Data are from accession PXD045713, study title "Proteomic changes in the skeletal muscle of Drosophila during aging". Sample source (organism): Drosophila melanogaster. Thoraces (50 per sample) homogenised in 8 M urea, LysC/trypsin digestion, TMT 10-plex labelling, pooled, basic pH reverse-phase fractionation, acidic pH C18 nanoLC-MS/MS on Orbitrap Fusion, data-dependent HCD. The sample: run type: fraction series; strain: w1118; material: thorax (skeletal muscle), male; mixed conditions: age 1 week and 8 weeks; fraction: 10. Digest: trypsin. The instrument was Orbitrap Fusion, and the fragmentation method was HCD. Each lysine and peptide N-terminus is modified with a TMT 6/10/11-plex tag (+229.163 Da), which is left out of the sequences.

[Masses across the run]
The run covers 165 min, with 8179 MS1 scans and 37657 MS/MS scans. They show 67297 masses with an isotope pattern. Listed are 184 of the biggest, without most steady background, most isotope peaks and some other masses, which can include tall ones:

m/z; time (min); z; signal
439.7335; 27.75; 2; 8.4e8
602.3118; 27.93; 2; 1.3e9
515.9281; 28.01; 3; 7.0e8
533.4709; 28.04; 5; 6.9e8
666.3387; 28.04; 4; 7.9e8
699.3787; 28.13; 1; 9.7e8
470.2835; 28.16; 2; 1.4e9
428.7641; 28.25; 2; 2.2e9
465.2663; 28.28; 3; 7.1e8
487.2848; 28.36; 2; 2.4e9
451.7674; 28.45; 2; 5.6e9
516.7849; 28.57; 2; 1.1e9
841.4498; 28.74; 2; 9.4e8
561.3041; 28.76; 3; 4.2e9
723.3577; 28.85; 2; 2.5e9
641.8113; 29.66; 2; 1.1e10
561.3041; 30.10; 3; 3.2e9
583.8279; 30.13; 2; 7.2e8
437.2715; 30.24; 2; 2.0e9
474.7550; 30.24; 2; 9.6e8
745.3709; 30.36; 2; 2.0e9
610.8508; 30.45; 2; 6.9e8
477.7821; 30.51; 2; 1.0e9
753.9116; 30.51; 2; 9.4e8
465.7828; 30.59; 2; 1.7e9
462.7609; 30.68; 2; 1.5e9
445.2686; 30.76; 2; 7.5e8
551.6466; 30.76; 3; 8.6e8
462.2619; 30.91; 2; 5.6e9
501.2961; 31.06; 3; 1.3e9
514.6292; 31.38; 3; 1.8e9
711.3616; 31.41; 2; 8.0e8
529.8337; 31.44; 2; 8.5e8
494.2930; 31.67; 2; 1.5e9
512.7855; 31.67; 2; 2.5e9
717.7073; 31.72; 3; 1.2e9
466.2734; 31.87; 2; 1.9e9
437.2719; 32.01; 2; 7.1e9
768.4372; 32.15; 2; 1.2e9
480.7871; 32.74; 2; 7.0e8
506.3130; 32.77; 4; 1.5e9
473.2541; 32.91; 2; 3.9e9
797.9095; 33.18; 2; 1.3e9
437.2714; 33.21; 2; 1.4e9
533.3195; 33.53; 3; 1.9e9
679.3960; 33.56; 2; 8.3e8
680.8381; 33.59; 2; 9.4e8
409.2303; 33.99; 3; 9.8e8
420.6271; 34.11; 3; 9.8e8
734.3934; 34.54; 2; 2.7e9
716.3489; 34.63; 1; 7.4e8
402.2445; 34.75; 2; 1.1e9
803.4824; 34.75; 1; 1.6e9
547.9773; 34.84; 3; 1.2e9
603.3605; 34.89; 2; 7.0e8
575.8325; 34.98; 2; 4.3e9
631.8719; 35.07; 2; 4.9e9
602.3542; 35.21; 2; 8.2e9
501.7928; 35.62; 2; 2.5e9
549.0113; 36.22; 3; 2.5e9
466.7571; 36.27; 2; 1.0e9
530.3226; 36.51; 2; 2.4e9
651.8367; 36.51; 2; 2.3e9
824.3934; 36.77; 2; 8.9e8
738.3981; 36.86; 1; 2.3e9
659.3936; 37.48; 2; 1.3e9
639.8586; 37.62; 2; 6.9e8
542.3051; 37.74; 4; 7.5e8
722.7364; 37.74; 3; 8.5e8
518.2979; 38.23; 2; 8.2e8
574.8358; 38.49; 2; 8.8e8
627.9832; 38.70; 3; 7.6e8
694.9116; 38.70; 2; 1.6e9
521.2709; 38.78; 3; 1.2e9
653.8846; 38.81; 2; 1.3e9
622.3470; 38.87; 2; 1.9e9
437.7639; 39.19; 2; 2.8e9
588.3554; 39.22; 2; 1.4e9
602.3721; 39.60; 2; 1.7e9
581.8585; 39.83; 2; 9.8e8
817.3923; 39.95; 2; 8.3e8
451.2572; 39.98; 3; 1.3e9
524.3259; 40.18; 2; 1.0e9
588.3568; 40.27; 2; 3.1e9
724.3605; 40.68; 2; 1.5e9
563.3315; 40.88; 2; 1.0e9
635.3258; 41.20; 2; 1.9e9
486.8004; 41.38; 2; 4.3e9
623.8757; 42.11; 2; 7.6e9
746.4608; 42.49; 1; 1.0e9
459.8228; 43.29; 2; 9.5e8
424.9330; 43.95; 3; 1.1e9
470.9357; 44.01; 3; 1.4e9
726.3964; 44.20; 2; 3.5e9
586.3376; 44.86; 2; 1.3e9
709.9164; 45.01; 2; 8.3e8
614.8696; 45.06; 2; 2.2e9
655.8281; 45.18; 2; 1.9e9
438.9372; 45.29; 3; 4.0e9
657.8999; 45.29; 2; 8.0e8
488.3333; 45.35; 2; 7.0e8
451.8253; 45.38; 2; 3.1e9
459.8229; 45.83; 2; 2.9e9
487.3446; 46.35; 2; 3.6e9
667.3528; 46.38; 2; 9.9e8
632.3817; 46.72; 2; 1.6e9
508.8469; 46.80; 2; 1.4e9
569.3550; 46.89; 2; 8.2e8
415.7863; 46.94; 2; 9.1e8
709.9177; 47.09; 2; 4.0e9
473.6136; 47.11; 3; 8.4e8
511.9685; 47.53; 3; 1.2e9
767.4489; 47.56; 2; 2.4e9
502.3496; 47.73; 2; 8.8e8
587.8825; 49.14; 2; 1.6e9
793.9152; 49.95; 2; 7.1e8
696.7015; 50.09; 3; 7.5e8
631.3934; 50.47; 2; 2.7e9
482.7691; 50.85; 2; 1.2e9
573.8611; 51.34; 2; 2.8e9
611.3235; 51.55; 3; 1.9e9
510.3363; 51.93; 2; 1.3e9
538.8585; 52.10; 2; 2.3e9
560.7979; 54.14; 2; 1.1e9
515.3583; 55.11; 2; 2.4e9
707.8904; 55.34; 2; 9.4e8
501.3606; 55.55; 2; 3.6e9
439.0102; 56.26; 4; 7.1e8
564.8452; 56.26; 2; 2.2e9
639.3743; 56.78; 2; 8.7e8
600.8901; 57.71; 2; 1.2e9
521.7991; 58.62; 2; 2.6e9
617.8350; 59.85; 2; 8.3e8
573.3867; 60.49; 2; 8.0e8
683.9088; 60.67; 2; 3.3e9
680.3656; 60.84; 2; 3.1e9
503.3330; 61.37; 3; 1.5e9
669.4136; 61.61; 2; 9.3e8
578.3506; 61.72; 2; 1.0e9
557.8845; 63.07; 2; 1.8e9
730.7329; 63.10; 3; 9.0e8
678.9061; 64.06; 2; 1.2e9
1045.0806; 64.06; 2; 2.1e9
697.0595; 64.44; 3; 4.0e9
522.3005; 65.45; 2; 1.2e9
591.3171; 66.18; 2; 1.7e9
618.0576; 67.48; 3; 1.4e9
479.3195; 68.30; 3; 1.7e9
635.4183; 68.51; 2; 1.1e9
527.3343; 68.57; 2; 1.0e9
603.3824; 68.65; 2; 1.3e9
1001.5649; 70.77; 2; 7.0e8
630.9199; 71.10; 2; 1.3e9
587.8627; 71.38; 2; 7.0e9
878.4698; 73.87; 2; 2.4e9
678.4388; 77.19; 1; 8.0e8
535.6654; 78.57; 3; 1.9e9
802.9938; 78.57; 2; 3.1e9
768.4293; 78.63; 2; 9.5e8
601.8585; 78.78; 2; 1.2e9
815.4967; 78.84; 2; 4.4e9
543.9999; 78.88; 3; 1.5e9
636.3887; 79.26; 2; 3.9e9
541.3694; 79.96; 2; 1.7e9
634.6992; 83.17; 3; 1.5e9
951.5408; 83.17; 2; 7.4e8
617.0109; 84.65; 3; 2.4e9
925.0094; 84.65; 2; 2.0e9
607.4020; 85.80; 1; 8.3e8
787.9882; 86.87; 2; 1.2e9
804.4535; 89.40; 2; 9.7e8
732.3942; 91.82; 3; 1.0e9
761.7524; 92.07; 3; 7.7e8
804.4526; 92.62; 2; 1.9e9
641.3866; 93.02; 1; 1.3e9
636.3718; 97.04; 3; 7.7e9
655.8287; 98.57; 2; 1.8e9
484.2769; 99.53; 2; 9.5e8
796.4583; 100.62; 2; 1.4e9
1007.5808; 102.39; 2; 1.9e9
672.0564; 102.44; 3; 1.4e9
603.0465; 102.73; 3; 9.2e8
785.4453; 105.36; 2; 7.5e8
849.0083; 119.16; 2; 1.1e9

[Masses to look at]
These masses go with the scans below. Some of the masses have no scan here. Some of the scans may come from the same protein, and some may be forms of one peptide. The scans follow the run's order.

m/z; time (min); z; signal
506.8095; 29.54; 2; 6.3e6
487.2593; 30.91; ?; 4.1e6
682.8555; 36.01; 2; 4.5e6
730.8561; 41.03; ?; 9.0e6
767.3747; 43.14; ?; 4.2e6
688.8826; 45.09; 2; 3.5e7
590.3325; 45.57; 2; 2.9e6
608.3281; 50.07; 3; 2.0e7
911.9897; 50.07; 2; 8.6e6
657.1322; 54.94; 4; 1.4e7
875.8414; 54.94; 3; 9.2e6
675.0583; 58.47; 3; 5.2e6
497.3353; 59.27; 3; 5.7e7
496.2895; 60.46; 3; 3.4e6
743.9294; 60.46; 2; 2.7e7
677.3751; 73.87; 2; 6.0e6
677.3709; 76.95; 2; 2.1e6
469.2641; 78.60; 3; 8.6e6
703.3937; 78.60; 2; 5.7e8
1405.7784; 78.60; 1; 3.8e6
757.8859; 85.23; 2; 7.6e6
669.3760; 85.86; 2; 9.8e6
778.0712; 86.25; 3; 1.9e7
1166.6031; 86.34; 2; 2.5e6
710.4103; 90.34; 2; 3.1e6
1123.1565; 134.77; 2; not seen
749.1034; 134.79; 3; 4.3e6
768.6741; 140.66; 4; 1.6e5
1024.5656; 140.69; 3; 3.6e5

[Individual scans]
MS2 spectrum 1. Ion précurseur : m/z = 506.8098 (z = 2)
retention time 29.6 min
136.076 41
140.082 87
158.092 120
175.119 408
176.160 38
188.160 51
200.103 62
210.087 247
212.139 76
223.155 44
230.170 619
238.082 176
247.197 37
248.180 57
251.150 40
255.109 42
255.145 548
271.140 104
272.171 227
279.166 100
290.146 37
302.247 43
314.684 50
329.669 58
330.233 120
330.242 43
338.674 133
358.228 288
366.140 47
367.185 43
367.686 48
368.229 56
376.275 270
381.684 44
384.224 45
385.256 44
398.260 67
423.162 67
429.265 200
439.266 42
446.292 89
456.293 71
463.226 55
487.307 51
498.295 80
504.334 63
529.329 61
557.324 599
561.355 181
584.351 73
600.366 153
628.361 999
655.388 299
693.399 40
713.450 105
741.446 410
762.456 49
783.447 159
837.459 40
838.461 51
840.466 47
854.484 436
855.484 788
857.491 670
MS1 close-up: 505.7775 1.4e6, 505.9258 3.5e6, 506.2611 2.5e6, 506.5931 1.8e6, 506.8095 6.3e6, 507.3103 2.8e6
Candidate sequences:
1. QAQALPR, probability 0.99
Explained peaks:
| m/z | ion |
|---|---|
| 158.09 | y1-17 |
| 175.12 | y1 |
| 200.10 | internal-AQ |
| 230.17 | tag ion |
| 255.15 | y2-17 |
| 271.14 | internal-AQA |
| 272.17 | y2 |
| 330.23 | a1 |
| 358.23 | b1 |
| 368.23 | y3-17 |
| 384.22 | internal-AQAL |
| 385.26 | y3 |
| 429.27 | b2 |
| 439.27 | y4-17 |
| 456.29 | y4 |
| 498.30 | precursor-17^2+ |
| 529.33 | a3 |
| 557.32 | b3 |
| 584.35 | y5 |
| 600.37 | a4 |
| 628.36 | b4 |
| 655.39 | y6 |
| 713.45 | a5 |
| 741.45 | b5 |

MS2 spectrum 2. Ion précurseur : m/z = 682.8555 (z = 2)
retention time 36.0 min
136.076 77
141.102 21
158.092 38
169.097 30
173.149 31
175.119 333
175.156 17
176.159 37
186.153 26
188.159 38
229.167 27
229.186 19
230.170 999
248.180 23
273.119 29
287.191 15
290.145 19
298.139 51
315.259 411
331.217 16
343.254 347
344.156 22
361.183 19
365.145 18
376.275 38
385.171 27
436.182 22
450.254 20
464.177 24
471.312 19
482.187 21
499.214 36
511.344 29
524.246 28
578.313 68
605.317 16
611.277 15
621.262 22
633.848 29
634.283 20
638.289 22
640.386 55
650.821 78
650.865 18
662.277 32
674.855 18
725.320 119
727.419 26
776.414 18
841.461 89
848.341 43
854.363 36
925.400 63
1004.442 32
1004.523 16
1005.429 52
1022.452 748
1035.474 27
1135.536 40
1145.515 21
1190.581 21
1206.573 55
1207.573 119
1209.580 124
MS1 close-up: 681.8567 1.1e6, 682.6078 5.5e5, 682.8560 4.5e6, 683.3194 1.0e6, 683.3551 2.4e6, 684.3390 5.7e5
Candidate sequences:
1. IPAESNYADR, probability 0.99
Explained peaks:
| m/z | ion |
|---|---|
| 136.08 | imm. Y |
| 141.10 | internal-PA-28 |
| 158.09 | y1-17 |
| 169.10 | internal-PA |
| 175.12 | y1 |
| 230.17 | tag ion |
| 273.12 | y2-17 |
| 290.15 | y2 |
| 298.14 | internal-PAE |
| 315.26 | a1 |
| 343.25 | b1 |
| 344.16 | y3-17 |
| 361.18 | y3 |
| 365.15 | internal-SNY |
| 385.17 | internal-PAES |
| 436.18 | internal-SNYA |
| 464.18 | internal-NYAD |
| 499.21 | internal-PAESN |
| 511.34 | b3 |
| 524.25 | y4 |
| 621.26 | y5-17 |
| 638.29 | y5 |
| 640.39 | b4 |
| 662.28 | internal-PAESNY |
| 725.32 | y6 |
| 727.42 | b5 |
| 841.46 | b6 |
| 854.36 | y7 |
| 925.40 | y8 |
| 1004.44 | y9-18 |
| 1004.52 | b7 |
| 1005.43 | y9-17 |
| 1022.45 | y9 |
| 1190.58 | b9 |

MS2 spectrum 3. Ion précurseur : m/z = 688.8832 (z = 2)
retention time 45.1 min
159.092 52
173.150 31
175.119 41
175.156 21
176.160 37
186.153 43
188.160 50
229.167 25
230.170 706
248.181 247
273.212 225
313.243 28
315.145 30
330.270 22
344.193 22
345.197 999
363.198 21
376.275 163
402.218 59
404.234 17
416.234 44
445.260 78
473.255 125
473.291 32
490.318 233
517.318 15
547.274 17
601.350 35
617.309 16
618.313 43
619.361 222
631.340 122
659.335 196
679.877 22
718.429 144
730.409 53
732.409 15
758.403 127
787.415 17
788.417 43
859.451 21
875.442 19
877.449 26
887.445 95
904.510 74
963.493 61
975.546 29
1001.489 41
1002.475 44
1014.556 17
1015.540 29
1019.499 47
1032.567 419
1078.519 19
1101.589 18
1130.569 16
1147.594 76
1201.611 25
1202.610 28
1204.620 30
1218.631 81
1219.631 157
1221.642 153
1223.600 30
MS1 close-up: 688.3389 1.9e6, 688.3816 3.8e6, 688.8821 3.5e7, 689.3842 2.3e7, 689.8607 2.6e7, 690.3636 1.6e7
Candidate sequences:
1. DGAWVENK, probability 0.99
Explained peaks:
| m/z | ion |
|---|---|
| 159.09 | imm. W |
| 230.17 | tag ion |
| 315.15 | internal-GAW |
| 345.20 | b1 |
| 376.28 | y1 |
| 402.22 | b2 |
| 445.26 | a3 |
| 473.26 | b3 |
| 473.29 | y2-17 |
| 490.32 | y2 |
| 601.35 | y3-18 |
| 619.36 | y3 |
| 631.34 | a4 |
| 659.34 | b4 |
| 679.88 | precursor-18^2+ |
| 718.43 | y4 |
| 730.41 | a5 |
| 758.40 | b5 |
| 859.45 | a6 |
| 887.45 | b6 |
| 904.51 | y5 |
| 975.55 | y6 |
| 1001.49 | b7 |
| 1014.56 | y7-18 |
| 1015.54 | y7-17 |
| 1032.57 | y7 |

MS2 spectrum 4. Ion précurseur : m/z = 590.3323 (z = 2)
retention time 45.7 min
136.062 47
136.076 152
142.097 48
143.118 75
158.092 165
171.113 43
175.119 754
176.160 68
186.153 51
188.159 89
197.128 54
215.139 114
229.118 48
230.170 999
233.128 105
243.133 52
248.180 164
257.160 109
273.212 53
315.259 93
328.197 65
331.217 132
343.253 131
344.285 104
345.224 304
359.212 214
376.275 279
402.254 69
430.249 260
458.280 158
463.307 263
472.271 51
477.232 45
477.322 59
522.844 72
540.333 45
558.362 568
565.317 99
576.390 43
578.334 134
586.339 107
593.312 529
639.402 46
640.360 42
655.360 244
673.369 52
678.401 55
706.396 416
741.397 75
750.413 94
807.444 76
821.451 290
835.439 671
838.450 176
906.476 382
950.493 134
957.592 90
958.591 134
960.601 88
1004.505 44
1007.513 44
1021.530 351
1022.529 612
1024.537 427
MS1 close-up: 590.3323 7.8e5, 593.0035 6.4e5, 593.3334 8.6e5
Candidate sequences:
1. EAYLEAVR, probability 0.99
Explained peaks:
| m/z | ion |
|---|---|
| 136.08 | imm. Y |
| 143.12 | internal-AV-28 |
| 158.09 | y1-17 |
| 171.11 | internal-AV |
| 175.12 | y1 |
| 215.14 | internal-LE-28 |
| 230.17 | tag ion |
| 243.13 | internal-LE |
| 257.16 | y2-17 |
| 328.20 | y3-17 |
| 331.22 | a1 |
| 345.22 | y3 |
| 359.21 | b1 |
| 402.25 | a2 |
| 430.25 | b2 |
| 477.23 | internal-AYLE |
| 565.32 | a3 |
| 593.31 | b3 |
| 678.40 | a4 |
| 706.40 | b4 |
| 750.41 | y6 |
| 807.44 | a5 |
| 821.45 | y7 |
| 835.44 | b5 |
| 906.48 | b6 |

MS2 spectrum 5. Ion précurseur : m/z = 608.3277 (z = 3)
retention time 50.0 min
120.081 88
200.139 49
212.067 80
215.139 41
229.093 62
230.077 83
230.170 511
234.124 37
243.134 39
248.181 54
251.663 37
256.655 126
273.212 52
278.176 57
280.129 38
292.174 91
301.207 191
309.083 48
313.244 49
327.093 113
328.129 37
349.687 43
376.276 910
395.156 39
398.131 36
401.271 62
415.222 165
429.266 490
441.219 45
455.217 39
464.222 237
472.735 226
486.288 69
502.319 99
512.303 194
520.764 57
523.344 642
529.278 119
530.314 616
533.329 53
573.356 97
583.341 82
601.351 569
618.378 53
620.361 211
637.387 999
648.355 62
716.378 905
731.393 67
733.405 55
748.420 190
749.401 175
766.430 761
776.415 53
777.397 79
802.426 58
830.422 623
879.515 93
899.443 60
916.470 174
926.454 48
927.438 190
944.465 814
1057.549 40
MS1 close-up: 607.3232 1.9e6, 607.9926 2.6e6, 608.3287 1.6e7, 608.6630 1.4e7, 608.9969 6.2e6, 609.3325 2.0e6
Candidate sequences:
1. AQTADNNLENFK, probability 0.99
Explained peaks:
| m/z | ion |
|---|---|
| 120.08 | imm. F |
| 215.14 | internal-LE-28 |
| 229.09 | internal-NN |
| 230.08 | internal-DN |
| 230.17 | tag ion |
| 243.13 | internal-LE |
| 273.21 | a1 |
| 301.21 | b1 |
| 376.28 | y1 |
| 401.27 | a2 |
| 429.27 | b2 |
| 502.32 | a3 |
| 512.30 | b3-18 |
| 523.34 | y2 |
| 530.31 | b3 |
| 573.36 | a4 |
| 583.34 | b4-18 |
| 601.35 | b4 |
| 620.36 | y3-17 |
| 637.39 | y3 |
| 716.38 | b5 |
| 748.42 | y4-18 |
| 749.40 | y4-17 |
| 766.43 | y4 |
| 802.43 | a6 |
| 830.42 | b6 |
| 879.52 | y5 |
| 916.47 | a7 |
| 926.45 | b7-18 |
| 927.44 | b7-17 |
| 944.47 | b7 |
| 1057.55 | b8 |

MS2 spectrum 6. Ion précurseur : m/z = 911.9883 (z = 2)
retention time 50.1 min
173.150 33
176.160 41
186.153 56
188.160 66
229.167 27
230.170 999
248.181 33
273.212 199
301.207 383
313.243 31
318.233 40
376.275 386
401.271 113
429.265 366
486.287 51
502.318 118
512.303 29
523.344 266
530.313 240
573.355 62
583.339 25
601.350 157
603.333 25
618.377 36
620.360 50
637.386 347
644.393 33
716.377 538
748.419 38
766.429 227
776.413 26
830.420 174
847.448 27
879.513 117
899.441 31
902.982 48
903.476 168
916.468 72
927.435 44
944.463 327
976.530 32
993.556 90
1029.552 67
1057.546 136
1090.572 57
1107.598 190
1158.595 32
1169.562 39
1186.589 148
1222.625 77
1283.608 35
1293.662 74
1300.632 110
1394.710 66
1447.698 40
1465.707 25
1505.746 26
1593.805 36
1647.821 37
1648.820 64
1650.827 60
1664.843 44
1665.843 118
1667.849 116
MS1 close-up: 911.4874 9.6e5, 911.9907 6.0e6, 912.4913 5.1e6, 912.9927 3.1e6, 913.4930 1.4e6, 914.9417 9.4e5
The same neutral mass as scan 5, at another charge and at about the same time. Shared peaks include scan 5's b6, b7, b8, y1, y2, y3, y4 and y5.
Candidate sequences:
1. AQTADNNLENFK, probability 0.99
Explained peaks:
| m/z | ion |
|---|---|
| 230.17 | tag ion |
| 273.21 | a1 |
| 301.21 | b1 |
| 376.28 | y1 |
| 401.27 | a2 |
| 429.27 | b2 |
| 502.32 | a3 |
| 512.30 | b3-18 |
| 523.34 | y2 |
| 530.31 | b3 |
| 573.36 | a4 |
| 583.34 | b4-18 |
| 601.35 | b4 |
| 620.36 | y3-17 |
| 637.39 | y3 |
| 716.38 | b5 |
| 748.42 | y4-18 |
| 766.43 | y4 |
| 830.42 | b6 |
| 879.51 | y5 |
| 902.98 | precursor-18^2+ |
| 903.48 | precursor-17^2+ |
| 916.47 | a7 |
| 927.44 | b7-17 |
| 944.46 | b7 |
| 976.53 | y6-17 |
| 993.56 | y6 |
| 1029.55 | a8 |
| 1057.55 | b8 |
| 1090.57 | y7-17 |
| 1107.60 | y7 |
| 1158.60 | a9 |
| 1169.56 | b9-17 |
| 1186.59 | b9 |
| 1222.63 | y8 |
| 1283.61 | b10-17 |
| 1293.66 | y9 |
| 1300.63 | b10 |
| 1394.71 | y10 |
| 1447.70 | b11 |
| 1505.75 | y11-17 |

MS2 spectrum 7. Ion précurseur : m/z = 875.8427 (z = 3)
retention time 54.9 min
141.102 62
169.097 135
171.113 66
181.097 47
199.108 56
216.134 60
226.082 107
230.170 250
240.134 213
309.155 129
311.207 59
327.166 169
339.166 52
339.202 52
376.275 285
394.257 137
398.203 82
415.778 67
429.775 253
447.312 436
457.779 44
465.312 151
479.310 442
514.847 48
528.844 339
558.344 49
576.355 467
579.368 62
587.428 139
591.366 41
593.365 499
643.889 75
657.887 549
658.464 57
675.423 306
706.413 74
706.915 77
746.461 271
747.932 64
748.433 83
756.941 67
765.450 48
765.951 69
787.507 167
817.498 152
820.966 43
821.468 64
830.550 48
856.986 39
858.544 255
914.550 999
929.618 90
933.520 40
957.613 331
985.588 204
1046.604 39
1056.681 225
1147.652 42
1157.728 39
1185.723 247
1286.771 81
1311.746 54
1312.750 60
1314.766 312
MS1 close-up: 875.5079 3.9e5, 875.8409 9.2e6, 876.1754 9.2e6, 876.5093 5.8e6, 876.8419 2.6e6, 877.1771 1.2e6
Candidate sequences:
1. KAEAVVEEPTQAPAAVEAK, probability 0.99
Explained peaks:
| m/z | ion |
|---|---|
| 141.10 | internal-AP-28 |
| 169.10 | internal-AP |
| 171.11 | internal-AV |
| 181.10 | internal-PT-18 |
| 199.11 | internal-PT |
| 230.17 | tag ion |
| 240.13 | internal-APA |
| 309.16 | internal-PTQ-18 |
| 327.17 | internal-PTQ |
| 339.20 | internal-PAAV |
| 376.28 | y1 |
| 394.26 | b3^2+ |
| 398.20 | internal-PTQA |
| 429.78 | b4^2+ |
| 447.31 | y2 |
| 457.78 | y7^2+ |
| 479.31 | b5^2+ |
| 528.84 | b6^2+ |
| 558.34 | y3-18 |
| 576.36 | y3 |
| 587.43 | b1 |
| 593.37 | b7^2+ |
| 657.89 | b8^2+ |
| 658.46 | b2 |
| 675.42 | y4 |
| 706.41 | b9^2+ |
| 706.92 | b9^2+ isotope |
| 746.46 | y5 |
| 747.93 | b10-18^2+ |
| 748.43 | b10-18^2+ isotope |
| 756.94 | b10^2+ |
| 787.51 | b3 |
| 817.50 | y6 |
| 820.97 | b11^2+ |
| 821.47 | b11^2+ isotope |
| 830.55 | a4 |
| 858.54 | b4 |
| 914.55 | y7 |
| 929.62 | a5 |
| 957.61 | b5 |
| 985.59 | y8 |
| 1056.68 | b6 |
| 1157.73 | a7 |
| 1185.72 | b7 |
| 1286.77 | a8 |
| 1311.75 | y11 |
| 1312.75 | y11 isotope |
| 1314.77 | b8 |

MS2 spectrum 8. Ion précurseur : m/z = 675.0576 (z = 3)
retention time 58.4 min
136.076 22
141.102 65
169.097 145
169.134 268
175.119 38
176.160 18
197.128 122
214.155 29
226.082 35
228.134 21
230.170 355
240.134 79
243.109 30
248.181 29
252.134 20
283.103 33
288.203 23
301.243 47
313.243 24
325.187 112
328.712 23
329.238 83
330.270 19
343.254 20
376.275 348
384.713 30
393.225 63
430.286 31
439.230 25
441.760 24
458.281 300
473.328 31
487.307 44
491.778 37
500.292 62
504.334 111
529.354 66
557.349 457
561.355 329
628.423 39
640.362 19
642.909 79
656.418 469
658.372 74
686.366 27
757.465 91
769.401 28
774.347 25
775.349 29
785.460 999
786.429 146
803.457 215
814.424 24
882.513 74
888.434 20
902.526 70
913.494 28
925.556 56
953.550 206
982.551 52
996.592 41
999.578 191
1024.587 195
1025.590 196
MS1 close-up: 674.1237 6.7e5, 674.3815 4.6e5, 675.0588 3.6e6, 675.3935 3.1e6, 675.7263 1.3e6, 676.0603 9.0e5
Candidate sequences:
1. VEVVEPAAPVQNGQK, probability 0.99
Explained peaks:
| m/z | ion |
|---|---|
| 141.10 | internal-PA-28 |
| 169.10 | internal-PA |
| 169.13 | internal-PV-28 |
| 197.13 | internal-PV |
| 228.13 | internal-VQ |
| 230.17 | tag ion |
| 240.13 | internal-PAA |
| 243.11 | internal-QN |
| 301.24 | a1 |
| 325.19 | internal-PVQ |
| 329.24 | b1 |
| 376.28 | y1 |
| 430.29 | a2 |
| 439.23 | internal-PVQN |
| 458.28 | b2 |
| 487.31 | y2-17 |
| 491.78 | y7-17^2+ |
| 500.29 | y7^2+ |
| 504.33 | y2 |
| 529.35 | a3 |
| 557.35 | b3 |
| 561.36 | y3 |
| 628.42 | a4 |
| 656.42 | b4 |
| 658.37 | y4-17 |
| 757.47 | a5 |
| 785.46 | b5 |
| 786.43 | y5-17 |
| 803.46 | y5 |
| 882.51 | b6 |
| 902.53 | y6 |
| 925.56 | a7 |
| 953.55 | b7 |
| 982.55 | y7-17 |
| 996.59 | a8 |
| 999.58 | y7 |
| 1024.59 | b8 |
| 1025.59 | b8 isotope |

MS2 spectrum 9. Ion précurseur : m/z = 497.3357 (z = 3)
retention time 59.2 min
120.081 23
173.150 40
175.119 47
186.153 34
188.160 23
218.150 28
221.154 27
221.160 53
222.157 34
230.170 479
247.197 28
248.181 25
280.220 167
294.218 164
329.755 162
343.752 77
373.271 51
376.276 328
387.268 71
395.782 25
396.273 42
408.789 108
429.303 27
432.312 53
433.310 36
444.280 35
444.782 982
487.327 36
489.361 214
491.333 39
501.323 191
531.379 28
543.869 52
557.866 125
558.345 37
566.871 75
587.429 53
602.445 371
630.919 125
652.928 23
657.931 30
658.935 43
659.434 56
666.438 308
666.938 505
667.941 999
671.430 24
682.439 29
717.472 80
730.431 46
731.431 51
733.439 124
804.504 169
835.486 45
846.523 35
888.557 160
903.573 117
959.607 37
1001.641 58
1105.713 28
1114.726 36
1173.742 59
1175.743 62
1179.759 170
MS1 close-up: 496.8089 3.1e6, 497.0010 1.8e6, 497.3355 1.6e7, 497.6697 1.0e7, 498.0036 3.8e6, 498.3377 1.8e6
Candidate sequences:
1. KVSDLLK, probability 0.75
2. KVSDLIK, probability 0.25
The I/L forms fit the peaks equally well.
Explained peaks for the leading candidate:
| m/z | ion |
|---|---|
| 230.17 | tag ion |
| 294.22 | b1^2+ |
| 343.75 | b2^2+ |
| 376.28 | y1 |
| 387.27 | b3^2+ |
| 444.78 | b4^2+ |
| 489.36 | y2 |
| 491.33 | precursor-18^3+ |
| 501.32 | b5^2+ |
| 557.87 | b6^2+ |
| 587.43 | b1 |
| 602.45 | y3 |
| 717.47 | y4 |
| 804.50 | y5 |
| 888.56 | b4 |
| 903.57 | y6 |
| 1001.64 | b5 |
| 1114.73 | b6 |

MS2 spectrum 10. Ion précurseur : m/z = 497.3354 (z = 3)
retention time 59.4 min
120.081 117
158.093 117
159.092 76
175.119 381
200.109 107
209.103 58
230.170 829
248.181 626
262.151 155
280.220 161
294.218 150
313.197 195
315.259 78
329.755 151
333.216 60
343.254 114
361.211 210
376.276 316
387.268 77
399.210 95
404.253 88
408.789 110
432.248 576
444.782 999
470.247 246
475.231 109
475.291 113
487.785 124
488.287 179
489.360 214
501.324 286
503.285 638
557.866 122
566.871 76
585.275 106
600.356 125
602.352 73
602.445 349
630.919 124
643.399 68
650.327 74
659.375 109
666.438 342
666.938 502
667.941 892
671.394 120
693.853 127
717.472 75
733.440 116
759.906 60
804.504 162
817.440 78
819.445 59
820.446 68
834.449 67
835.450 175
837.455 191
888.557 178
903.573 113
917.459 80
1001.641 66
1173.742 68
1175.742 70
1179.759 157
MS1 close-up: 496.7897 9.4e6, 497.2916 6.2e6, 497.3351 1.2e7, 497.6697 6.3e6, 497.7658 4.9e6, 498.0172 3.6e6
Candidate sequences:
1. KVSDLLK, probability 0.75
2. KVSDLIK, probability 0.25
The I/L forms fit the peaks equally well.
Explained peaks for the leading candidate:
| m/z | ion |
|---|---|
| 230.17 | tag ion |
| 294.22 | b1^2+ |
| 376.28 | y1 |
| 387.27 | b3^2+ |
| 444.78 | b4^2+ |
| 489.36 | y2 |
| 501.32 | b5^2+ |
| 557.87 | b6^2+ |
| 602.45 | y3 |
| 717.47 | y4 |
| 804.50 | y5 |
| 888.56 | b4 |
| 903.57 | y6 |
| 1001.64 | b5 |

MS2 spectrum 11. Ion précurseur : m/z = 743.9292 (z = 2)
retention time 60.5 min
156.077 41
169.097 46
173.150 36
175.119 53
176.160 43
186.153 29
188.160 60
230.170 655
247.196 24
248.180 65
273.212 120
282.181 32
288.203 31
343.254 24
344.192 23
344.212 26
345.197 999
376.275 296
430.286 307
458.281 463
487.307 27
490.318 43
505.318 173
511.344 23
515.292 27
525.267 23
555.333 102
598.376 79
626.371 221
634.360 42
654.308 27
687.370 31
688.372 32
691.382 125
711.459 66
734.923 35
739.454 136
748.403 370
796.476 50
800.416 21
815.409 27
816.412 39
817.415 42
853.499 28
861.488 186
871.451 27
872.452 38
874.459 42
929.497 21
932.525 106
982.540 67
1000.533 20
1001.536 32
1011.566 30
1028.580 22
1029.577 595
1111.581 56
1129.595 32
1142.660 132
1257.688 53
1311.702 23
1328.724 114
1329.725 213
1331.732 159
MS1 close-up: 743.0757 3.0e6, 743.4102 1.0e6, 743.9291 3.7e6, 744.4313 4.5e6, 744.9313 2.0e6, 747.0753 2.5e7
Candidate sequences:
1. DLPALGGEEK, probability 0.99
Explained peaks:
| m/z | ion |
|---|---|
| 169.10 | internal-PA |
| 230.17 | tag ion |
| 282.18 | internal-LPA |
| 345.20 | b1 |
| 376.28 | y1 |
| 430.29 | a2 |
| 458.28 | b2 |
| 487.31 | y2-18 |
| 505.32 | y2 |
| 515.29 | y8^2+ |
| 525.27 | internal-PALGGE |
| 555.33 | b3 |
| 598.38 | a4 |
| 626.37 | b4 |
| 634.36 | y3 |
| 691.38 | y4 |
| 711.46 | a5 |
| 734.92 | precursor-18^2+ |
| 739.45 | b5 |
| 748.40 | y5 |
| 796.48 | b6 |
| 853.50 | b7 |
| 861.49 | y6 |
| 932.53 | y7 |
| 982.54 | b8 |
| 1011.57 | y8-18 |
| 1029.58 | y8 |
| 1111.58 | b9 |
| 1142.66 | y9 |

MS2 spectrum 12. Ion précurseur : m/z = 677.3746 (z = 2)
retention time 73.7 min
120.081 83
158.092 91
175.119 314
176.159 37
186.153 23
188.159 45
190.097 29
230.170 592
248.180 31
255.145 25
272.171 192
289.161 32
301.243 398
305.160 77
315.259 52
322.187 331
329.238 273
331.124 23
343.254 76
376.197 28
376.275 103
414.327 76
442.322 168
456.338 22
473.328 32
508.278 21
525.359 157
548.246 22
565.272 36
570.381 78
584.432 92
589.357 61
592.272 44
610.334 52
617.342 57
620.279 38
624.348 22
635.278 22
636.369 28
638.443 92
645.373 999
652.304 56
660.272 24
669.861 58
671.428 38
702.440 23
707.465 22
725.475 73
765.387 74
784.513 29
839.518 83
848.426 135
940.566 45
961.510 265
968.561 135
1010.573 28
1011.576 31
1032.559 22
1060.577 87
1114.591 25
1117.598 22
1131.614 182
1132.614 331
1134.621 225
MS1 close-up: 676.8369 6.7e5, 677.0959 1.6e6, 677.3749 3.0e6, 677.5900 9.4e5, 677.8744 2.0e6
Candidate sequences:
1. VLM[Oxidation]ISNEFR, probability 0.99
Explained peaks:
| m/z | ion |
|---|---|
| 120.08 | imm. F |
| 158.09 | y1-17 |
| 175.12 | y1 |
| 230.17 | tag ion |
| 301.24 | a1 |
| 305.16 | y2-17 |
| 322.19 | y2 |
| 329.24 | b1 |
| 331.12 | internal-SNE |
| 414.33 | a2 |
| 442.32 | b2 |
| 525.36 | b3-64 |
| 548.25 | y4-17 |
| 565.27 | y4 |
| 589.36 | b3 |
| 635.28 | y5-17 |
| 638.44 | b4-64 |
| 645.37 | precursor-64^2+ |
| 652.30 | y5 |
| 702.44 | b4 |
| 725.48 | b5-64 |
| 765.39 | y6 |
| 839.52 | b6-64 |
| 848.43 | y7-64 |
| 961.51 | y8-64 |
| 968.56 | b7-64 |
| 1032.56 | b7 |

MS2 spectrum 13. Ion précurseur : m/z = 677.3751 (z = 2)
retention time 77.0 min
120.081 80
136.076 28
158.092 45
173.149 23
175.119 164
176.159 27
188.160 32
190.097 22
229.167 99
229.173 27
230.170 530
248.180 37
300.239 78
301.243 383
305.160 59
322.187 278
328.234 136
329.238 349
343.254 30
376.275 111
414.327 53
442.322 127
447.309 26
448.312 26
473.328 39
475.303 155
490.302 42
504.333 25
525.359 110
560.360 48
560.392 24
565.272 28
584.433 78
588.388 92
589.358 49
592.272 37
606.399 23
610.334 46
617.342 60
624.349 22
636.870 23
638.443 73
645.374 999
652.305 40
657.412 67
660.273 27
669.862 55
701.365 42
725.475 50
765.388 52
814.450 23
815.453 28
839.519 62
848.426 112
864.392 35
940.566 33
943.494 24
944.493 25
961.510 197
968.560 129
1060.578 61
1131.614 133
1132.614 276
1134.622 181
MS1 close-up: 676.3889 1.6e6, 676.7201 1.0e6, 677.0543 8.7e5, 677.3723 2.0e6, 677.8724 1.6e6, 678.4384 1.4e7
The same precursor as scan 12, but 3 min later. The peaks in common include that scan's b1, b2, b3, y1, y2, y4, y5 and y6.
Candidate sequences:
1. VLM[Oxidation]ISNEFR, probability 0.99
Explained peaks:
| m/z | ion |
|---|---|
| 120.08 | imm. F |
| 158.09 | y1-17 |
| 175.12 | y1 |
| 230.17 | tag ion |
| 301.24 | a1 |
| 305.16 | y2-17 |
| 322.19 | y2 |
| 329.24 | b1 |
| 414.33 | a2 |
| 442.32 | b2 |
| 525.36 | b3-64 |
| 565.27 | y4 |
| 589.36 | b3 |
| 638.44 | b4-64 |
| 645.37 | precursor-64^2+ |
| 652.31 | y5 |
| 725.48 | b5-64 |
| 765.39 | y6 |
| 839.52 | b6-64 |
| 848.43 | y7-64 |
| 961.51 | y8-64 |
| 968.56 | b7-64 |
Likely also present: VEGEGLEASIGVPPSK, 3+, precursor 676.38. Ions: y1 376.28, y3 560.36, y4 657.41, b5 701.37, b6 814.45, b7 943.49

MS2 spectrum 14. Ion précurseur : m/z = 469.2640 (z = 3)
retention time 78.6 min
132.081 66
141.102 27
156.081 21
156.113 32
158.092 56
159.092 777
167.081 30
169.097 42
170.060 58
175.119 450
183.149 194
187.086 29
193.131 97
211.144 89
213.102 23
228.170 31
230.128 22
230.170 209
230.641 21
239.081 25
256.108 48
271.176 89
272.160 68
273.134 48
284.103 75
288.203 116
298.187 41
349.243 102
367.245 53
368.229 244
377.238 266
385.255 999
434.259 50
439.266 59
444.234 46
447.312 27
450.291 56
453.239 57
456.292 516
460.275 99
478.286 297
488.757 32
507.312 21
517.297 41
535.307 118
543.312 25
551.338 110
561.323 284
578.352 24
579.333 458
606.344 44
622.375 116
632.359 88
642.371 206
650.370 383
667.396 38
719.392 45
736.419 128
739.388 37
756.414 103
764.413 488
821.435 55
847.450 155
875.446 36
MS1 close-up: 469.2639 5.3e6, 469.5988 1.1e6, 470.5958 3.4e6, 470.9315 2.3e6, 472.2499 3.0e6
Candidate sequences:
1. FTTANWAPIR, probability 0.99
Explained peaks:
| m/z | ion |
|---|---|
| 141.10 | internal-AP-28 |
| 158.09 | y1-17 |
| 159.09 | imm. W |
| 169.10 | internal-AP |
| 175.12 | y1 |
| 183.15 | internal-PI-28 |
| 193.13 | y3^2+ |
| 211.14 | internal-PI |
| 230.17 | tag ion |
| 271.18 | y2-17 |
| 288.20 | y2 |
| 349.24 | a1 |
| 367.25 | y3-18 |
| 368.23 | y3-17 |
| 377.24 | b1 |
| 385.26 | y3 |
| 439.27 | y4-17 |
| 450.29 | a2 |
| 456.29 | y4 |
| 460.28 | b2-18 |
| 478.29 | b2 |
| 551.34 | a3 |
| 561.32 | b3-18 |
| 579.33 | b3 |
| 622.38 | a4 |
| 632.36 | b4-18 |
| 642.37 | y5 |
| 650.37 | b4 |
| 736.42 | a5 |
| 739.39 | y6-17 |
| 756.41 | y6 |
| 764.41 | b5 |

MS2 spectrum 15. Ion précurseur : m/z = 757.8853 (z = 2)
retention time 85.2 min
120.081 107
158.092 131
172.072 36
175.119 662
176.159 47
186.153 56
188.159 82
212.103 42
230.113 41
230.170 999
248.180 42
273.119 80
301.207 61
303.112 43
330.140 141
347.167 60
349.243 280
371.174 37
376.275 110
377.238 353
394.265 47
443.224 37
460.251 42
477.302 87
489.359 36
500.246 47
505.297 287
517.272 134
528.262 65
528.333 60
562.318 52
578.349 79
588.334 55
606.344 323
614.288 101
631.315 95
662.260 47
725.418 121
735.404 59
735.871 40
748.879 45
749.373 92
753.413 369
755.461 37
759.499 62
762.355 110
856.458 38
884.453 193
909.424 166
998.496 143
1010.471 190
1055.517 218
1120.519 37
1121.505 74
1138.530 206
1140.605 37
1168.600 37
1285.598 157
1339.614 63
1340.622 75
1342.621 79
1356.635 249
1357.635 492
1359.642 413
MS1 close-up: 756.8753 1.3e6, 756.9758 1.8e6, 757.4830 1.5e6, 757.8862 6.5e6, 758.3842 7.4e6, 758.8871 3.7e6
Candidate sequences:
1. FQTFMNGLGDR, probability 0.99
Explained peaks:
| m/z | ion |
|---|---|
| 120.08 | imm. F |
| 158.09 | y1-17 |
| 172.07 | internal-NG |
| 175.12 | y1 |
| 212.10 | internal-QT-18 |
| 230.11 | internal-QT |
| 230.17 | tag ion |
| 273.12 | y2-17 |
| 303.11 | internal-MNG |
| 330.14 | y3-17 |
| 347.17 | y3 |
| 349.24 | a1 |
| 377.24 | b1 |
| 443.22 | y4-17 |
| 460.25 | y4 |
| 477.30 | a2 |
| 500.25 | y5-17 |
| 505.30 | b2 |
| 517.27 | y5 |
| 578.35 | a3 |
| 588.33 | b3-18 |
| 606.34 | b3 |
| 614.29 | y6-17 |
| 631.32 | y6 |
| 725.42 | a4 |
| 735.40 | b4-18 |
| 748.88 | precursor-18^2+ |
| 749.37 | precursor-17^2+ |
| 753.41 | b4 |
| 762.36 | y7 |
| 856.46 | a5 |
| 884.45 | b5 |
| 909.42 | y8 |
| 998.50 | b6 |
| 1010.47 | y9 |
| 1055.52 | b7 |
| 1120.52 | y10-18 |
| 1121.51 | y10-17 |
| 1138.53 | y10 |
| 1140.61 | a8 |
| 1168.60 | b8 |

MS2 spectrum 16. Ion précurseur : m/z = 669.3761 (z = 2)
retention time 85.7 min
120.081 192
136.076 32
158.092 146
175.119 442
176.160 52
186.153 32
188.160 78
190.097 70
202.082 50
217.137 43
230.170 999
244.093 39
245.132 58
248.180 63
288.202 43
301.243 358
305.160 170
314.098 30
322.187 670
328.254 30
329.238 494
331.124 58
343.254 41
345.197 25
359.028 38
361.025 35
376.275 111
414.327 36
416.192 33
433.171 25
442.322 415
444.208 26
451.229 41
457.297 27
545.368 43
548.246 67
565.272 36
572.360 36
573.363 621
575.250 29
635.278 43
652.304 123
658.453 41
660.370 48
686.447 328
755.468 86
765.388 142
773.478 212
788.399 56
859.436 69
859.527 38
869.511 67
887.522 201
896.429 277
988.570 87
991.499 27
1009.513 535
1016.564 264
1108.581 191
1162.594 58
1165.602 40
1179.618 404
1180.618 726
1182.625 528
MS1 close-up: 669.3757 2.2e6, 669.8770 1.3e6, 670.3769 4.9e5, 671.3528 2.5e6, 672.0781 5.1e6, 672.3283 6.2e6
Against scan 12, the neutral mass is about 16.00 Da lighter. Recurring here: scan 12's b1, b2, y1, y2, y4, y5 and y6. Moved by the same mass: that scan's b3 to 573.36, b4 to 686.45, b7 to 1016.56.
Candidate sequences:
1. VLMISNEFR, probability 0.99
Explained peaks:
| m/z | ion |
|---|---|
| 120.08 | imm. F |
| 158.09 | y1-17 |
| 175.12 | y1 |
| 202.08 | internal-SN |
| 217.14 | internal-LM-28 |
| 230.17 | tag ion |
| 244.09 | internal-NE |
| 245.13 | internal-LM |
| 301.24 | a1 |
| 305.16 | y2-17 |
| 322.19 | y2 |
| 329.24 | b1 |
| 331.12 | internal-SNE |
| 414.33 | a2 |
| 442.32 | b2 |
| 444.21 | internal-ISNE |
| 451.23 | y3 |
| 545.37 | a3 |
| 548.25 | y4-17 |
| 565.27 | y4 |
| 573.36 | b3 |
| 635.28 | y5-17 |
| 652.30 | y5 |
| 658.45 | a4 |
| 660.37 | precursor-18^2+ |
| 686.45 | b4 |
| 755.47 | b5-18 |
| 765.39 | y6 |
| 773.48 | b5 |
| 859.53 | a6 |
| 869.51 | b6-18 |
| 887.52 | b6 |
| 896.43 | y7 |
| 988.57 | a7 |
| 991.50 | y8-18 |
| 1009.51 | y8 |
| 1016.56 | b7 |

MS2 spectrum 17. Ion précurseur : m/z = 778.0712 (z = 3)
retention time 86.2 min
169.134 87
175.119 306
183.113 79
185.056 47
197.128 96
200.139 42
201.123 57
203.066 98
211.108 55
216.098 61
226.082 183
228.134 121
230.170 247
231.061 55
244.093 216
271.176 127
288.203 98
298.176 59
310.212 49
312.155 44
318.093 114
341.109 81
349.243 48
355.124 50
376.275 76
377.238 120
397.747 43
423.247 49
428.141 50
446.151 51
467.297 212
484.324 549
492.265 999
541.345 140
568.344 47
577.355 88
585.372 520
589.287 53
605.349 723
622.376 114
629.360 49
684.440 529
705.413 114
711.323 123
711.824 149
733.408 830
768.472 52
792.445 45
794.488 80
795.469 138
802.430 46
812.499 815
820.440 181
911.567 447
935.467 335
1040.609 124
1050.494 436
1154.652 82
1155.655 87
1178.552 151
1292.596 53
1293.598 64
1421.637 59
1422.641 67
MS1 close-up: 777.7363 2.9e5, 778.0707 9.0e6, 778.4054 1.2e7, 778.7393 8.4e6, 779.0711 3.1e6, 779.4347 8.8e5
Candidate sequences:
1. FDIQSDDQNEVQVTPVLR, probability 0.99
Explained peaks:
| m/z | ion |
|---|---|
| 169.13 | internal-PV-28 |
| 175.12 | y1 |
| 183.11 | internal-VT-18 |
| 185.06 | internal-SD-18 |
| 197.13 | internal-PV |
| 200.14 | internal-VQ-28 |
| 201.12 | internal-VT |
| 203.07 | internal-SD |
| 216.10 | internal-QS |
| 228.13 | internal-VQ |
| 230.17 | tag ion |
| 231.06 | internal-DD |
| 244.09 | internal-DQ |
| 271.18 | y2-17 |
| 288.20 | y2 |
| 298.18 | internal-VTP |
| 310.21 | internal-PVL |
| 318.09 | internal-SDD |
| 349.24 | a1 |
| 377.24 | b1 |
| 397.75 | y7-18^2+ |
| 446.15 | internal-QSDD |
| 467.30 | y4-17 |
| 484.32 | y4 |
| 492.27 | b2 |
| 568.34 | y5-17 |
| 577.36 | a3 |
| 585.37 | y5 |
| 605.35 | b3 |
| 684.44 | y6 |
| 705.41 | a4 |
| 733.41 | b4 |
| 792.45 | a5 |
| 794.49 | y7-18 |
| 795.47 | y7-17 |
| 802.43 | b5-18 |
| 812.50 | y7 |
| 820.44 | b5 |
| 911.57 | y8 |
| 935.47 | b6 |
| 1040.61 | y9 |
| 1050.49 | b7 |
| 1154.65 | y10 |
| 1155.66 | y10 isotope |
| 1178.55 | b8 |
| 1292.60 | b9 |
| 1293.60 | b9 isotope |
| 1421.64 | b10 |
| 1422.64 | b10 isotope |

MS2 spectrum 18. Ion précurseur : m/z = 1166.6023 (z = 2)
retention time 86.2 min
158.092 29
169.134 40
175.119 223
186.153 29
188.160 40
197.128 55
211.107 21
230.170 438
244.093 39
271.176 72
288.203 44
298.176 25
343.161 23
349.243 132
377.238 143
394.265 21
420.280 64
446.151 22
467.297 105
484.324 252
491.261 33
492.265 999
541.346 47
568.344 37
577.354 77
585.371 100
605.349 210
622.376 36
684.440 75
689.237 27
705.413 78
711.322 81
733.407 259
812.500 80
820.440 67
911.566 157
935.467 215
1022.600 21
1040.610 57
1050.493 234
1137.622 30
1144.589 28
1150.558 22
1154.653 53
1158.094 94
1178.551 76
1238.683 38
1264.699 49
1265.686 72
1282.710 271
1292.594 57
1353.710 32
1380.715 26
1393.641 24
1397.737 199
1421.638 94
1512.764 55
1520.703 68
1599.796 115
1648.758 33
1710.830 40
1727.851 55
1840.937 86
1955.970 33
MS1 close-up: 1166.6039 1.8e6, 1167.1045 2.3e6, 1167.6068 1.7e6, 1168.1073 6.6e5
The same neutral mass as scan 17, in a different charge state and at about the same time. Recurring here: scan 17's y2, y4, y5, y6, y7, y8, y9 and y10.
Candidate sequences:
1. FDIQSDDQNEVQVTPVLR, probability 0.99
Explained peaks:
| m/z | ion |
|---|---|
| 158.09 | y1-17 |
| 169.13 | internal-PV-28 |
| 175.12 | y1 |
| 197.13 | internal-PV |
| 230.17 | tag ion |
| 244.09 | internal-DQ |
| 271.18 | y2-17 |
| 288.20 | y2 |
| 298.18 | internal-VTP |
| 343.16 | internal-NEV |
| 349.24 | a1 |
| 377.24 | b1 |
| 446.15 | internal-QSDD |
| 467.30 | y4-17 |
| 484.32 | y4 |
| 492.27 | b2 |
| 568.34 | y5-17 |
| 577.35 | a3 |
| 585.37 | y5 |
| 605.35 | b3 |
| 684.44 | y6 |
| 705.41 | a4 |
| 733.41 | b4 |
| 812.50 | y7 |
| 820.44 | b5 |
| 911.57 | y8 |
| 935.47 | b6 |
| 1022.60 | y9-18 |
| 1040.61 | y9 |
| 1050.49 | b7 |
| 1137.62 | y10-17 |
| 1150.56 | a8 |
| 1154.65 | y10 |
| 1158.09 | precursor-17^2+ |
| 1178.55 | b8 |
| 1264.70 | y11-18 |
| 1265.69 | y11-17 |
| 1282.71 | y11 |
| 1292.59 | b9 |
| 1380.72 | y12-17 |
| 1393.64 | a10 |
| 1397.74 | y12 |
| 1421.64 | b10 |
| 1512.76 | y13 |
| 1520.70 | b11 |
| 1599.80 | y14 |
| 1648.76 | b12 |
| 1710.83 | y15-17 |
| 1727.85 | y15 |
| 1840.94 | y16 |
| 1955.97 | y17 |

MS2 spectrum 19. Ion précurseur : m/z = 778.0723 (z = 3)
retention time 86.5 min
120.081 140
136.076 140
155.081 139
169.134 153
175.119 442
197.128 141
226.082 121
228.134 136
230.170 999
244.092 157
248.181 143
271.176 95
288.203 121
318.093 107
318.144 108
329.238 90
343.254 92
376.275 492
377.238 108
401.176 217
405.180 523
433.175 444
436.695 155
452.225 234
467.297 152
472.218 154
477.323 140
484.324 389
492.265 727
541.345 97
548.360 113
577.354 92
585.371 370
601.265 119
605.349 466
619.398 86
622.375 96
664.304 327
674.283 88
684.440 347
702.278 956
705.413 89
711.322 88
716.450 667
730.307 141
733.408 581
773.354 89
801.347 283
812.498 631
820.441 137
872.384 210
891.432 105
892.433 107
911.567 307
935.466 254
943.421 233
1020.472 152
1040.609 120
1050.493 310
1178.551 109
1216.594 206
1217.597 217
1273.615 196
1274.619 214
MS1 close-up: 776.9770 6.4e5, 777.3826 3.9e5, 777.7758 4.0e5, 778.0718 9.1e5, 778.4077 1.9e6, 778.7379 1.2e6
The same precursor as scan 17 and at about the same time. Recurring here: scan 17's y1, y2, y4, y5, y6, y7, y8 and y9.
Candidate sequences:
1. FDIQSDDQNEVQVTPVLR, probability 0.99
Explained peaks:
| m/z | ion |
|---|---|
| 120.08 | imm. F |
| 175.12 | y1 |
| 230.17 | tag ion |
| 271.18 | y2-17 |
| 288.20 | y2 |
| 318.09 | internal-SDD |
| 377.24 | b1 |
| 467.30 | y4-17 |
| 484.32 | y4 |
| 492.27 | b2 |
| 577.35 | a3 |
| 585.37 | y5 |
| 605.35 | b3 |
| 684.44 | y6 |
| 705.41 | a4 |
| 733.41 | b4 |
| 812.50 | y7 |
| 820.44 | b5 |
| 911.57 | y8 |
| 935.47 | b6 |
| 1040.61 | y9 |
| 1050.49 | b7 |
| 1178.55 | b8 |

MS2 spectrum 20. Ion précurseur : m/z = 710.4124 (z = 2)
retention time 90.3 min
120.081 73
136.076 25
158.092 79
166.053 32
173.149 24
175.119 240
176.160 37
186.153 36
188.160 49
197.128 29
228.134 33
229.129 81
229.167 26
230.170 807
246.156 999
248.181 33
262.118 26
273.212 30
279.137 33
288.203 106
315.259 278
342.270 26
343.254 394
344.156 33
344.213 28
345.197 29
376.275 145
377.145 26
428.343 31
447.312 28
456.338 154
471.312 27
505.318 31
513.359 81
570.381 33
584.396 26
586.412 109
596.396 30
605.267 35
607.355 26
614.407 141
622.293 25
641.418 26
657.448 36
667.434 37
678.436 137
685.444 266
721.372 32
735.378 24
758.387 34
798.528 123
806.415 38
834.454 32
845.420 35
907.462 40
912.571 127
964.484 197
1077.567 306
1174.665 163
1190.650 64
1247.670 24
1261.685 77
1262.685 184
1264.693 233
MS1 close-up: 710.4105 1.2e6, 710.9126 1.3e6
Candidate sequences:
1. IIGTALNFDAR, probability 0.99
Explained peaks:
| m/z | ion |
|---|---|
| 120.08 | imm. F |
| 158.09 | y1-17 |
| 175.12 | y1 |
| 228.13 | internal-LN |
| 229.13 | y2-17 |
| 230.17 | tag ion |
| 246.16 | y2 |
| 262.12 | internal-NF |
| 315.26 | a1 |
| 343.25 | b1 |
| 344.16 | y3-17 |
| 377.15 | internal-NFD |
| 428.34 | a2 |
| 456.34 | b2 |
| 513.36 | b3 |
| 586.41 | a4 |
| 596.40 | b4-18 |
| 605.27 | y5-17 |
| 614.41 | b4 |
| 622.29 | y5 |
| 657.45 | a5 |
| 667.43 | b5-18 |
| 685.44 | b5 |
| 735.38 | y6 |
| 798.53 | b6 |
| 806.42 | y7 |
| 907.46 | y8 |
| 912.57 | b7 |
| 964.48 | y9 |
| 1077.57 | y10 |
| 1174.67 | b9 |

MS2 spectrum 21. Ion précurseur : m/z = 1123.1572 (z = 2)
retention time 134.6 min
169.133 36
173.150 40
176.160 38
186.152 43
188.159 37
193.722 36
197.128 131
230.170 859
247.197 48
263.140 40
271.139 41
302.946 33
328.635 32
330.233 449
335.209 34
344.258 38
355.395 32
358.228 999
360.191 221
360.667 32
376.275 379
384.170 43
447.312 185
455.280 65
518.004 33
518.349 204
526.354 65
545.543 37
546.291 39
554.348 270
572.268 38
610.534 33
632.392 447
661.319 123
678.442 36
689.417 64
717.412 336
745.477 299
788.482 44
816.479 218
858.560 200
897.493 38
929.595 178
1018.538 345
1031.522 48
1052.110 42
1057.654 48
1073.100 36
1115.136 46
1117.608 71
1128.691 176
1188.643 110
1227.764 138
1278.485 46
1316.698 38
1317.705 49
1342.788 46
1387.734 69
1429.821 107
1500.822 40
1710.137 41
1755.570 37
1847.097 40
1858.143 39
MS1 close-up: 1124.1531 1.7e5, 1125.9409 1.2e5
Candidate sequences:
1. QPVYVSDVAQAIINAAK, probability 0.90
Explained peaks:
| m/z | ion |
|---|---|
| 169.13 | internal-PV-28 |
| 197.13 | internal-PV |
| 230.17 | tag ion |
| 263.14 | internal-VY |
| 271.14 | internal-AQA |
| 330.23 | a1 |
| 358.23 | b1 |
| 360.19 | internal-PVY |
| 376.28 | y1 |
| 447.31 | y2 |
| 455.28 | b2 |
| 518.35 | y3 |
| 526.35 | a3 |
| 546.29 | internal-PVYVS |
| 554.35 | b3 |
| 632.39 | y4 |
| 661.32 | internal-PVYVSD |
| 689.42 | a4 |
| 717.41 | b4 |
| 745.48 | y5 |
| 788.48 | a5 |
| 816.48 | b5 |
| 858.56 | y6 |
| 929.60 | y7 |
| 1018.54 | b7 |
| 1057.65 | y8 |
| 1117.61 | b8 |
| 1128.69 | y9 |
| 1188.64 | b9 |
| 1227.76 | y10 |
| 1316.70 | b10 |
| 1317.71 | b10 isotope |
| 1342.79 | y11 |
| 1387.73 | b11 |
| 1429.82 | y12 |
| 1500.82 | b12 |

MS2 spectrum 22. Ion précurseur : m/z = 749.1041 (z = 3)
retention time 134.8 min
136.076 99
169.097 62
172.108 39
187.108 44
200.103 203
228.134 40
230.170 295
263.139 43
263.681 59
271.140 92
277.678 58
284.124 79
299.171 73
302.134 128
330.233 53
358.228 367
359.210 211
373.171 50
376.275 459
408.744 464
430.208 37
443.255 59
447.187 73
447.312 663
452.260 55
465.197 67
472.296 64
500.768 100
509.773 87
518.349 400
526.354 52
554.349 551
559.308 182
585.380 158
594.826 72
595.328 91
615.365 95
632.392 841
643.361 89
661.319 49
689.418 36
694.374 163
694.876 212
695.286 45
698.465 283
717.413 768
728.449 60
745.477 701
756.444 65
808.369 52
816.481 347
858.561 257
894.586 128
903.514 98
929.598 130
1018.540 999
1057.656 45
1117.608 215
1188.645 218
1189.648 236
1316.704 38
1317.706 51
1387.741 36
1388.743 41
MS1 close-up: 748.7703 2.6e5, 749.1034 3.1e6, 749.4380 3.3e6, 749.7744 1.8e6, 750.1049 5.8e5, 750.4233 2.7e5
Same neutral mass as scan 21, in a different charge state and at about the same time. The peaks in common include that scan's y1, y2, y3, y4, y5, y6, y7 and y8.
Candidate sequences:
1. QPVYVSDVAQAIINAAK, probability 0.99
Explained peaks:
| m/z | ion |
|---|---|
| 136.08 | imm. Y |
| 169.10 | internal-VS-18 |
| 172.11 | internal-AQ-28 |
| 187.11 | internal-VS |
| 200.10 | internal-AQ |
| 228.13 | internal-IN |
| 230.17 | tag ion |
| 263.14 | internal-VY |
| 271.14 | internal-AQA |
| 284.12 | internal-VSD-18 |
| 299.17 | internal-VAQ |
| 302.13 | internal-VSD |
| 330.23 | a1 |
| 358.23 | b1 |
| 373.17 | internal-SDVA |
| 376.28 | y1 |
| 447.31 | y2 |
| 465.20 | internal-YVSD |
| 518.35 | y3 |
| 526.35 | a3 |
| 554.35 | b3 |
| 615.37 | y4-17 |
| 632.39 | y4 |
| 661.32 | internal-PVYVSD |
| 689.42 | a4 |
| 717.41 | b4 |
| 728.45 | y5-17 |
| 745.48 | y5 |
| 816.48 | b5 |
| 858.56 | y6 |
| 903.51 | b6 |
| 929.60 | y7 |
| 1018.54 | b7 |
| 1057.66 | y8 |
| 1117.61 | b8 |
| 1188.65 | b9 |
| 1189.65 | b9 isotope |
| 1316.70 | b10 |
| 1317.71 | b10 isotope |
| 1387.74 | b11 |
| 1388.74 | b11 isotope |

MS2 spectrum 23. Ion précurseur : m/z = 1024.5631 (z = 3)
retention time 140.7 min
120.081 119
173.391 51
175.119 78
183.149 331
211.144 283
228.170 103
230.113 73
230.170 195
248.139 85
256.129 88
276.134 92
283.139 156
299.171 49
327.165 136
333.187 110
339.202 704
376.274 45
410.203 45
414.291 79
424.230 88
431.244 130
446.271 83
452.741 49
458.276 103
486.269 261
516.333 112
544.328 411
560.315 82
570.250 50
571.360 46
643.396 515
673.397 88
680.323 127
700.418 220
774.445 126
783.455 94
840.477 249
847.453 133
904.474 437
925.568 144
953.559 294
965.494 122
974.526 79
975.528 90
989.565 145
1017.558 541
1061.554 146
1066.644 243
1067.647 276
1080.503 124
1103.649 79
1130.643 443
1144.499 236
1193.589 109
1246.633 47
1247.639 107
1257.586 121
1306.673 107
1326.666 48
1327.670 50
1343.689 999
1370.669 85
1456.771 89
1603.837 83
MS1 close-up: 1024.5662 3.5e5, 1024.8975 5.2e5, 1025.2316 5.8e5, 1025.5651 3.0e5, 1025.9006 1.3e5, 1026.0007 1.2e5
Candidate sequences:
1. SNLVGM[Oxidation]GIIPLQFLPGQSAETLNLTGR, probability 0.99
Explained peaks:
| m/z | ion |
|---|---|
| 120.08 | imm. F |
| 175.12 | y1 |
| 183.15 | internal-IP-28 |
| 211.14 | internal-IP |
| 230.17 | tag ion |
| 248.14 | internal-QF-28 |
| 276.13 | internal-QF |
| 283.14 | internal-PGQ |
| 333.19 | y3 |
| 339.20 | internal-PLQ |
| 431.24 | b2 |
| 446.27 | y4 |
| 486.27 | internal-PLQF |
| 516.33 | a3 |
| 544.33 | b3 |
| 560.32 | y5 |
| 570.25 | internal-PGQSAE |
| 643.40 | b4 |
| 673.40 | y6 |
| 700.42 | b5 |
| 774.45 | y7 |
| 783.46 | b6-64 |
| 840.48 | b7-64 |
| 847.45 | b6 |
| 904.47 | b7 |
| 953.56 | b8-64 |
| 974.53 | y9 |
| 975.53 | y9 isotope |
| 989.57 | a8 |
| 1017.56 | b8 |
| 1061.55 | y10 |
| 1066.64 | b9-64 |
| 1067.65 | b9-64 isotope |
| 1130.64 | b9 |
| 1246.63 | y12 |
| 1326.67 | y13-17 |
| 1327.67 | y13-17 isotope |
| 1343.69 | y13 |
| 1456.77 | y14 |
| 1603.84 | y15 |

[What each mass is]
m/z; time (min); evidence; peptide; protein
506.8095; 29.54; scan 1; QAQALPR; nocte
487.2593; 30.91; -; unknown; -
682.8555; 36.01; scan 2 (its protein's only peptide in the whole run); IPAESNYADR; Epg5 (rests on one peptide)
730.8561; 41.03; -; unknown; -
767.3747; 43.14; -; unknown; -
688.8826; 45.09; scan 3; DGAWVENK; Tps1
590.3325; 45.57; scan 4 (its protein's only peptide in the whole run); EAYLEAVR; Pngl (rests on one peptide)
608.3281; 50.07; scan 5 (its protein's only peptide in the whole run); AQTADNNLENFK; Uncharacterized protein, isoform A (Q9VMF1) (rests on one peptide)
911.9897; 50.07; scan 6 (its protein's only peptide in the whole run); AQTADNNLENFK; Uncharacterized protein, isoform A (Q9VMF1) (rests on one peptide)
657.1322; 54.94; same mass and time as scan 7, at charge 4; KAEAVVEEPTQAPAAVEAK; hebe
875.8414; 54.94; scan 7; KAEAVVEEPTQAPAAVEAK; hebe
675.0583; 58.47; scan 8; VEVVEPAAPVQNGQK; hebe
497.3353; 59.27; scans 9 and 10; KVSDLLK (I or L uncertain); Tps1
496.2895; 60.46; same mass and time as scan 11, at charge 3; DLPALGGEEK; nocte
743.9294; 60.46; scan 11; DLPALGGEEK; nocte
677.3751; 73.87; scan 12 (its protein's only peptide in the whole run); VLM[Oxidation]ISNEFR; AIF (rests on one peptide)
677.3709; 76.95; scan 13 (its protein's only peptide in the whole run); VLM[Oxidation]ISNEFR; AIF (rests on one peptide)
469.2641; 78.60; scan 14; FTTANWAPIR; Tps1
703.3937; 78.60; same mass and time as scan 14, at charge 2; FTTANWAPIR; Tps1
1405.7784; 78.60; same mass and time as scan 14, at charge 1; FTTANWAPIR; Tps1
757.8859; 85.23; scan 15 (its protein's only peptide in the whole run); FQTFMNGLGDR; BI-1 (rests on one peptide)
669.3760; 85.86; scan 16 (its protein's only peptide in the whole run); VLMISNEFR; AIF (rests on one peptide)
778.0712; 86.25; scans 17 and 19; FDIQSDDQNEVQVTPVLR; hebe
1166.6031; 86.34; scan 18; FDIQSDDQNEVQVTPVLR; hebe
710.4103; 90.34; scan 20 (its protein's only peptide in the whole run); IIGTALNFDAR; e (rests on one peptide)
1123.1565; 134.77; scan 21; QPVYVSDVAQAIINAAK; NADH dehydrogenase [ubiquinone] 1 alpha subcomplex subunit 9, mitochondrial (A0A024E3A5)
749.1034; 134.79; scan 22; QPVYVSDVAQAIINAAK; NADH dehydrogenase [ubiquinone] 1 alpha subcomplex subunit 9, mitochondrial (A0A024E3A5)
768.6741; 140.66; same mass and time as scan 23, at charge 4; SNLVGM[Oxidation]GIIPLQFLPGQSAETLNLTGR; Cytoplasmic aconitate hydratase (C7LA95)
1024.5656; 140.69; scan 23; SNLVGM[Oxidation]GIIPLQFLPGQSAETLNLTGR; Cytoplasmic aconitate hydratase (C7LA95)

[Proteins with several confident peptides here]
- Scans 1 and 11: 2 peptides of LP18708p (nocte, Q9W2U7). These scans cover residues 926-932 and 1270-1279 of its 2309 residues.
- Scans 3, 9, 10 and 14: 3 peptides of BcDNA.GH08860 (Tps1, Q9Y119). These scans cover residues 370-379, 621-627 and 636-643 of its 809 residues.
- Scans 7, 8, 17, 18 and 19: 3 peptides of GH10642p (hebe, Q7K568). These scans cover residues 300-333 and 437-454 of its 456 residues.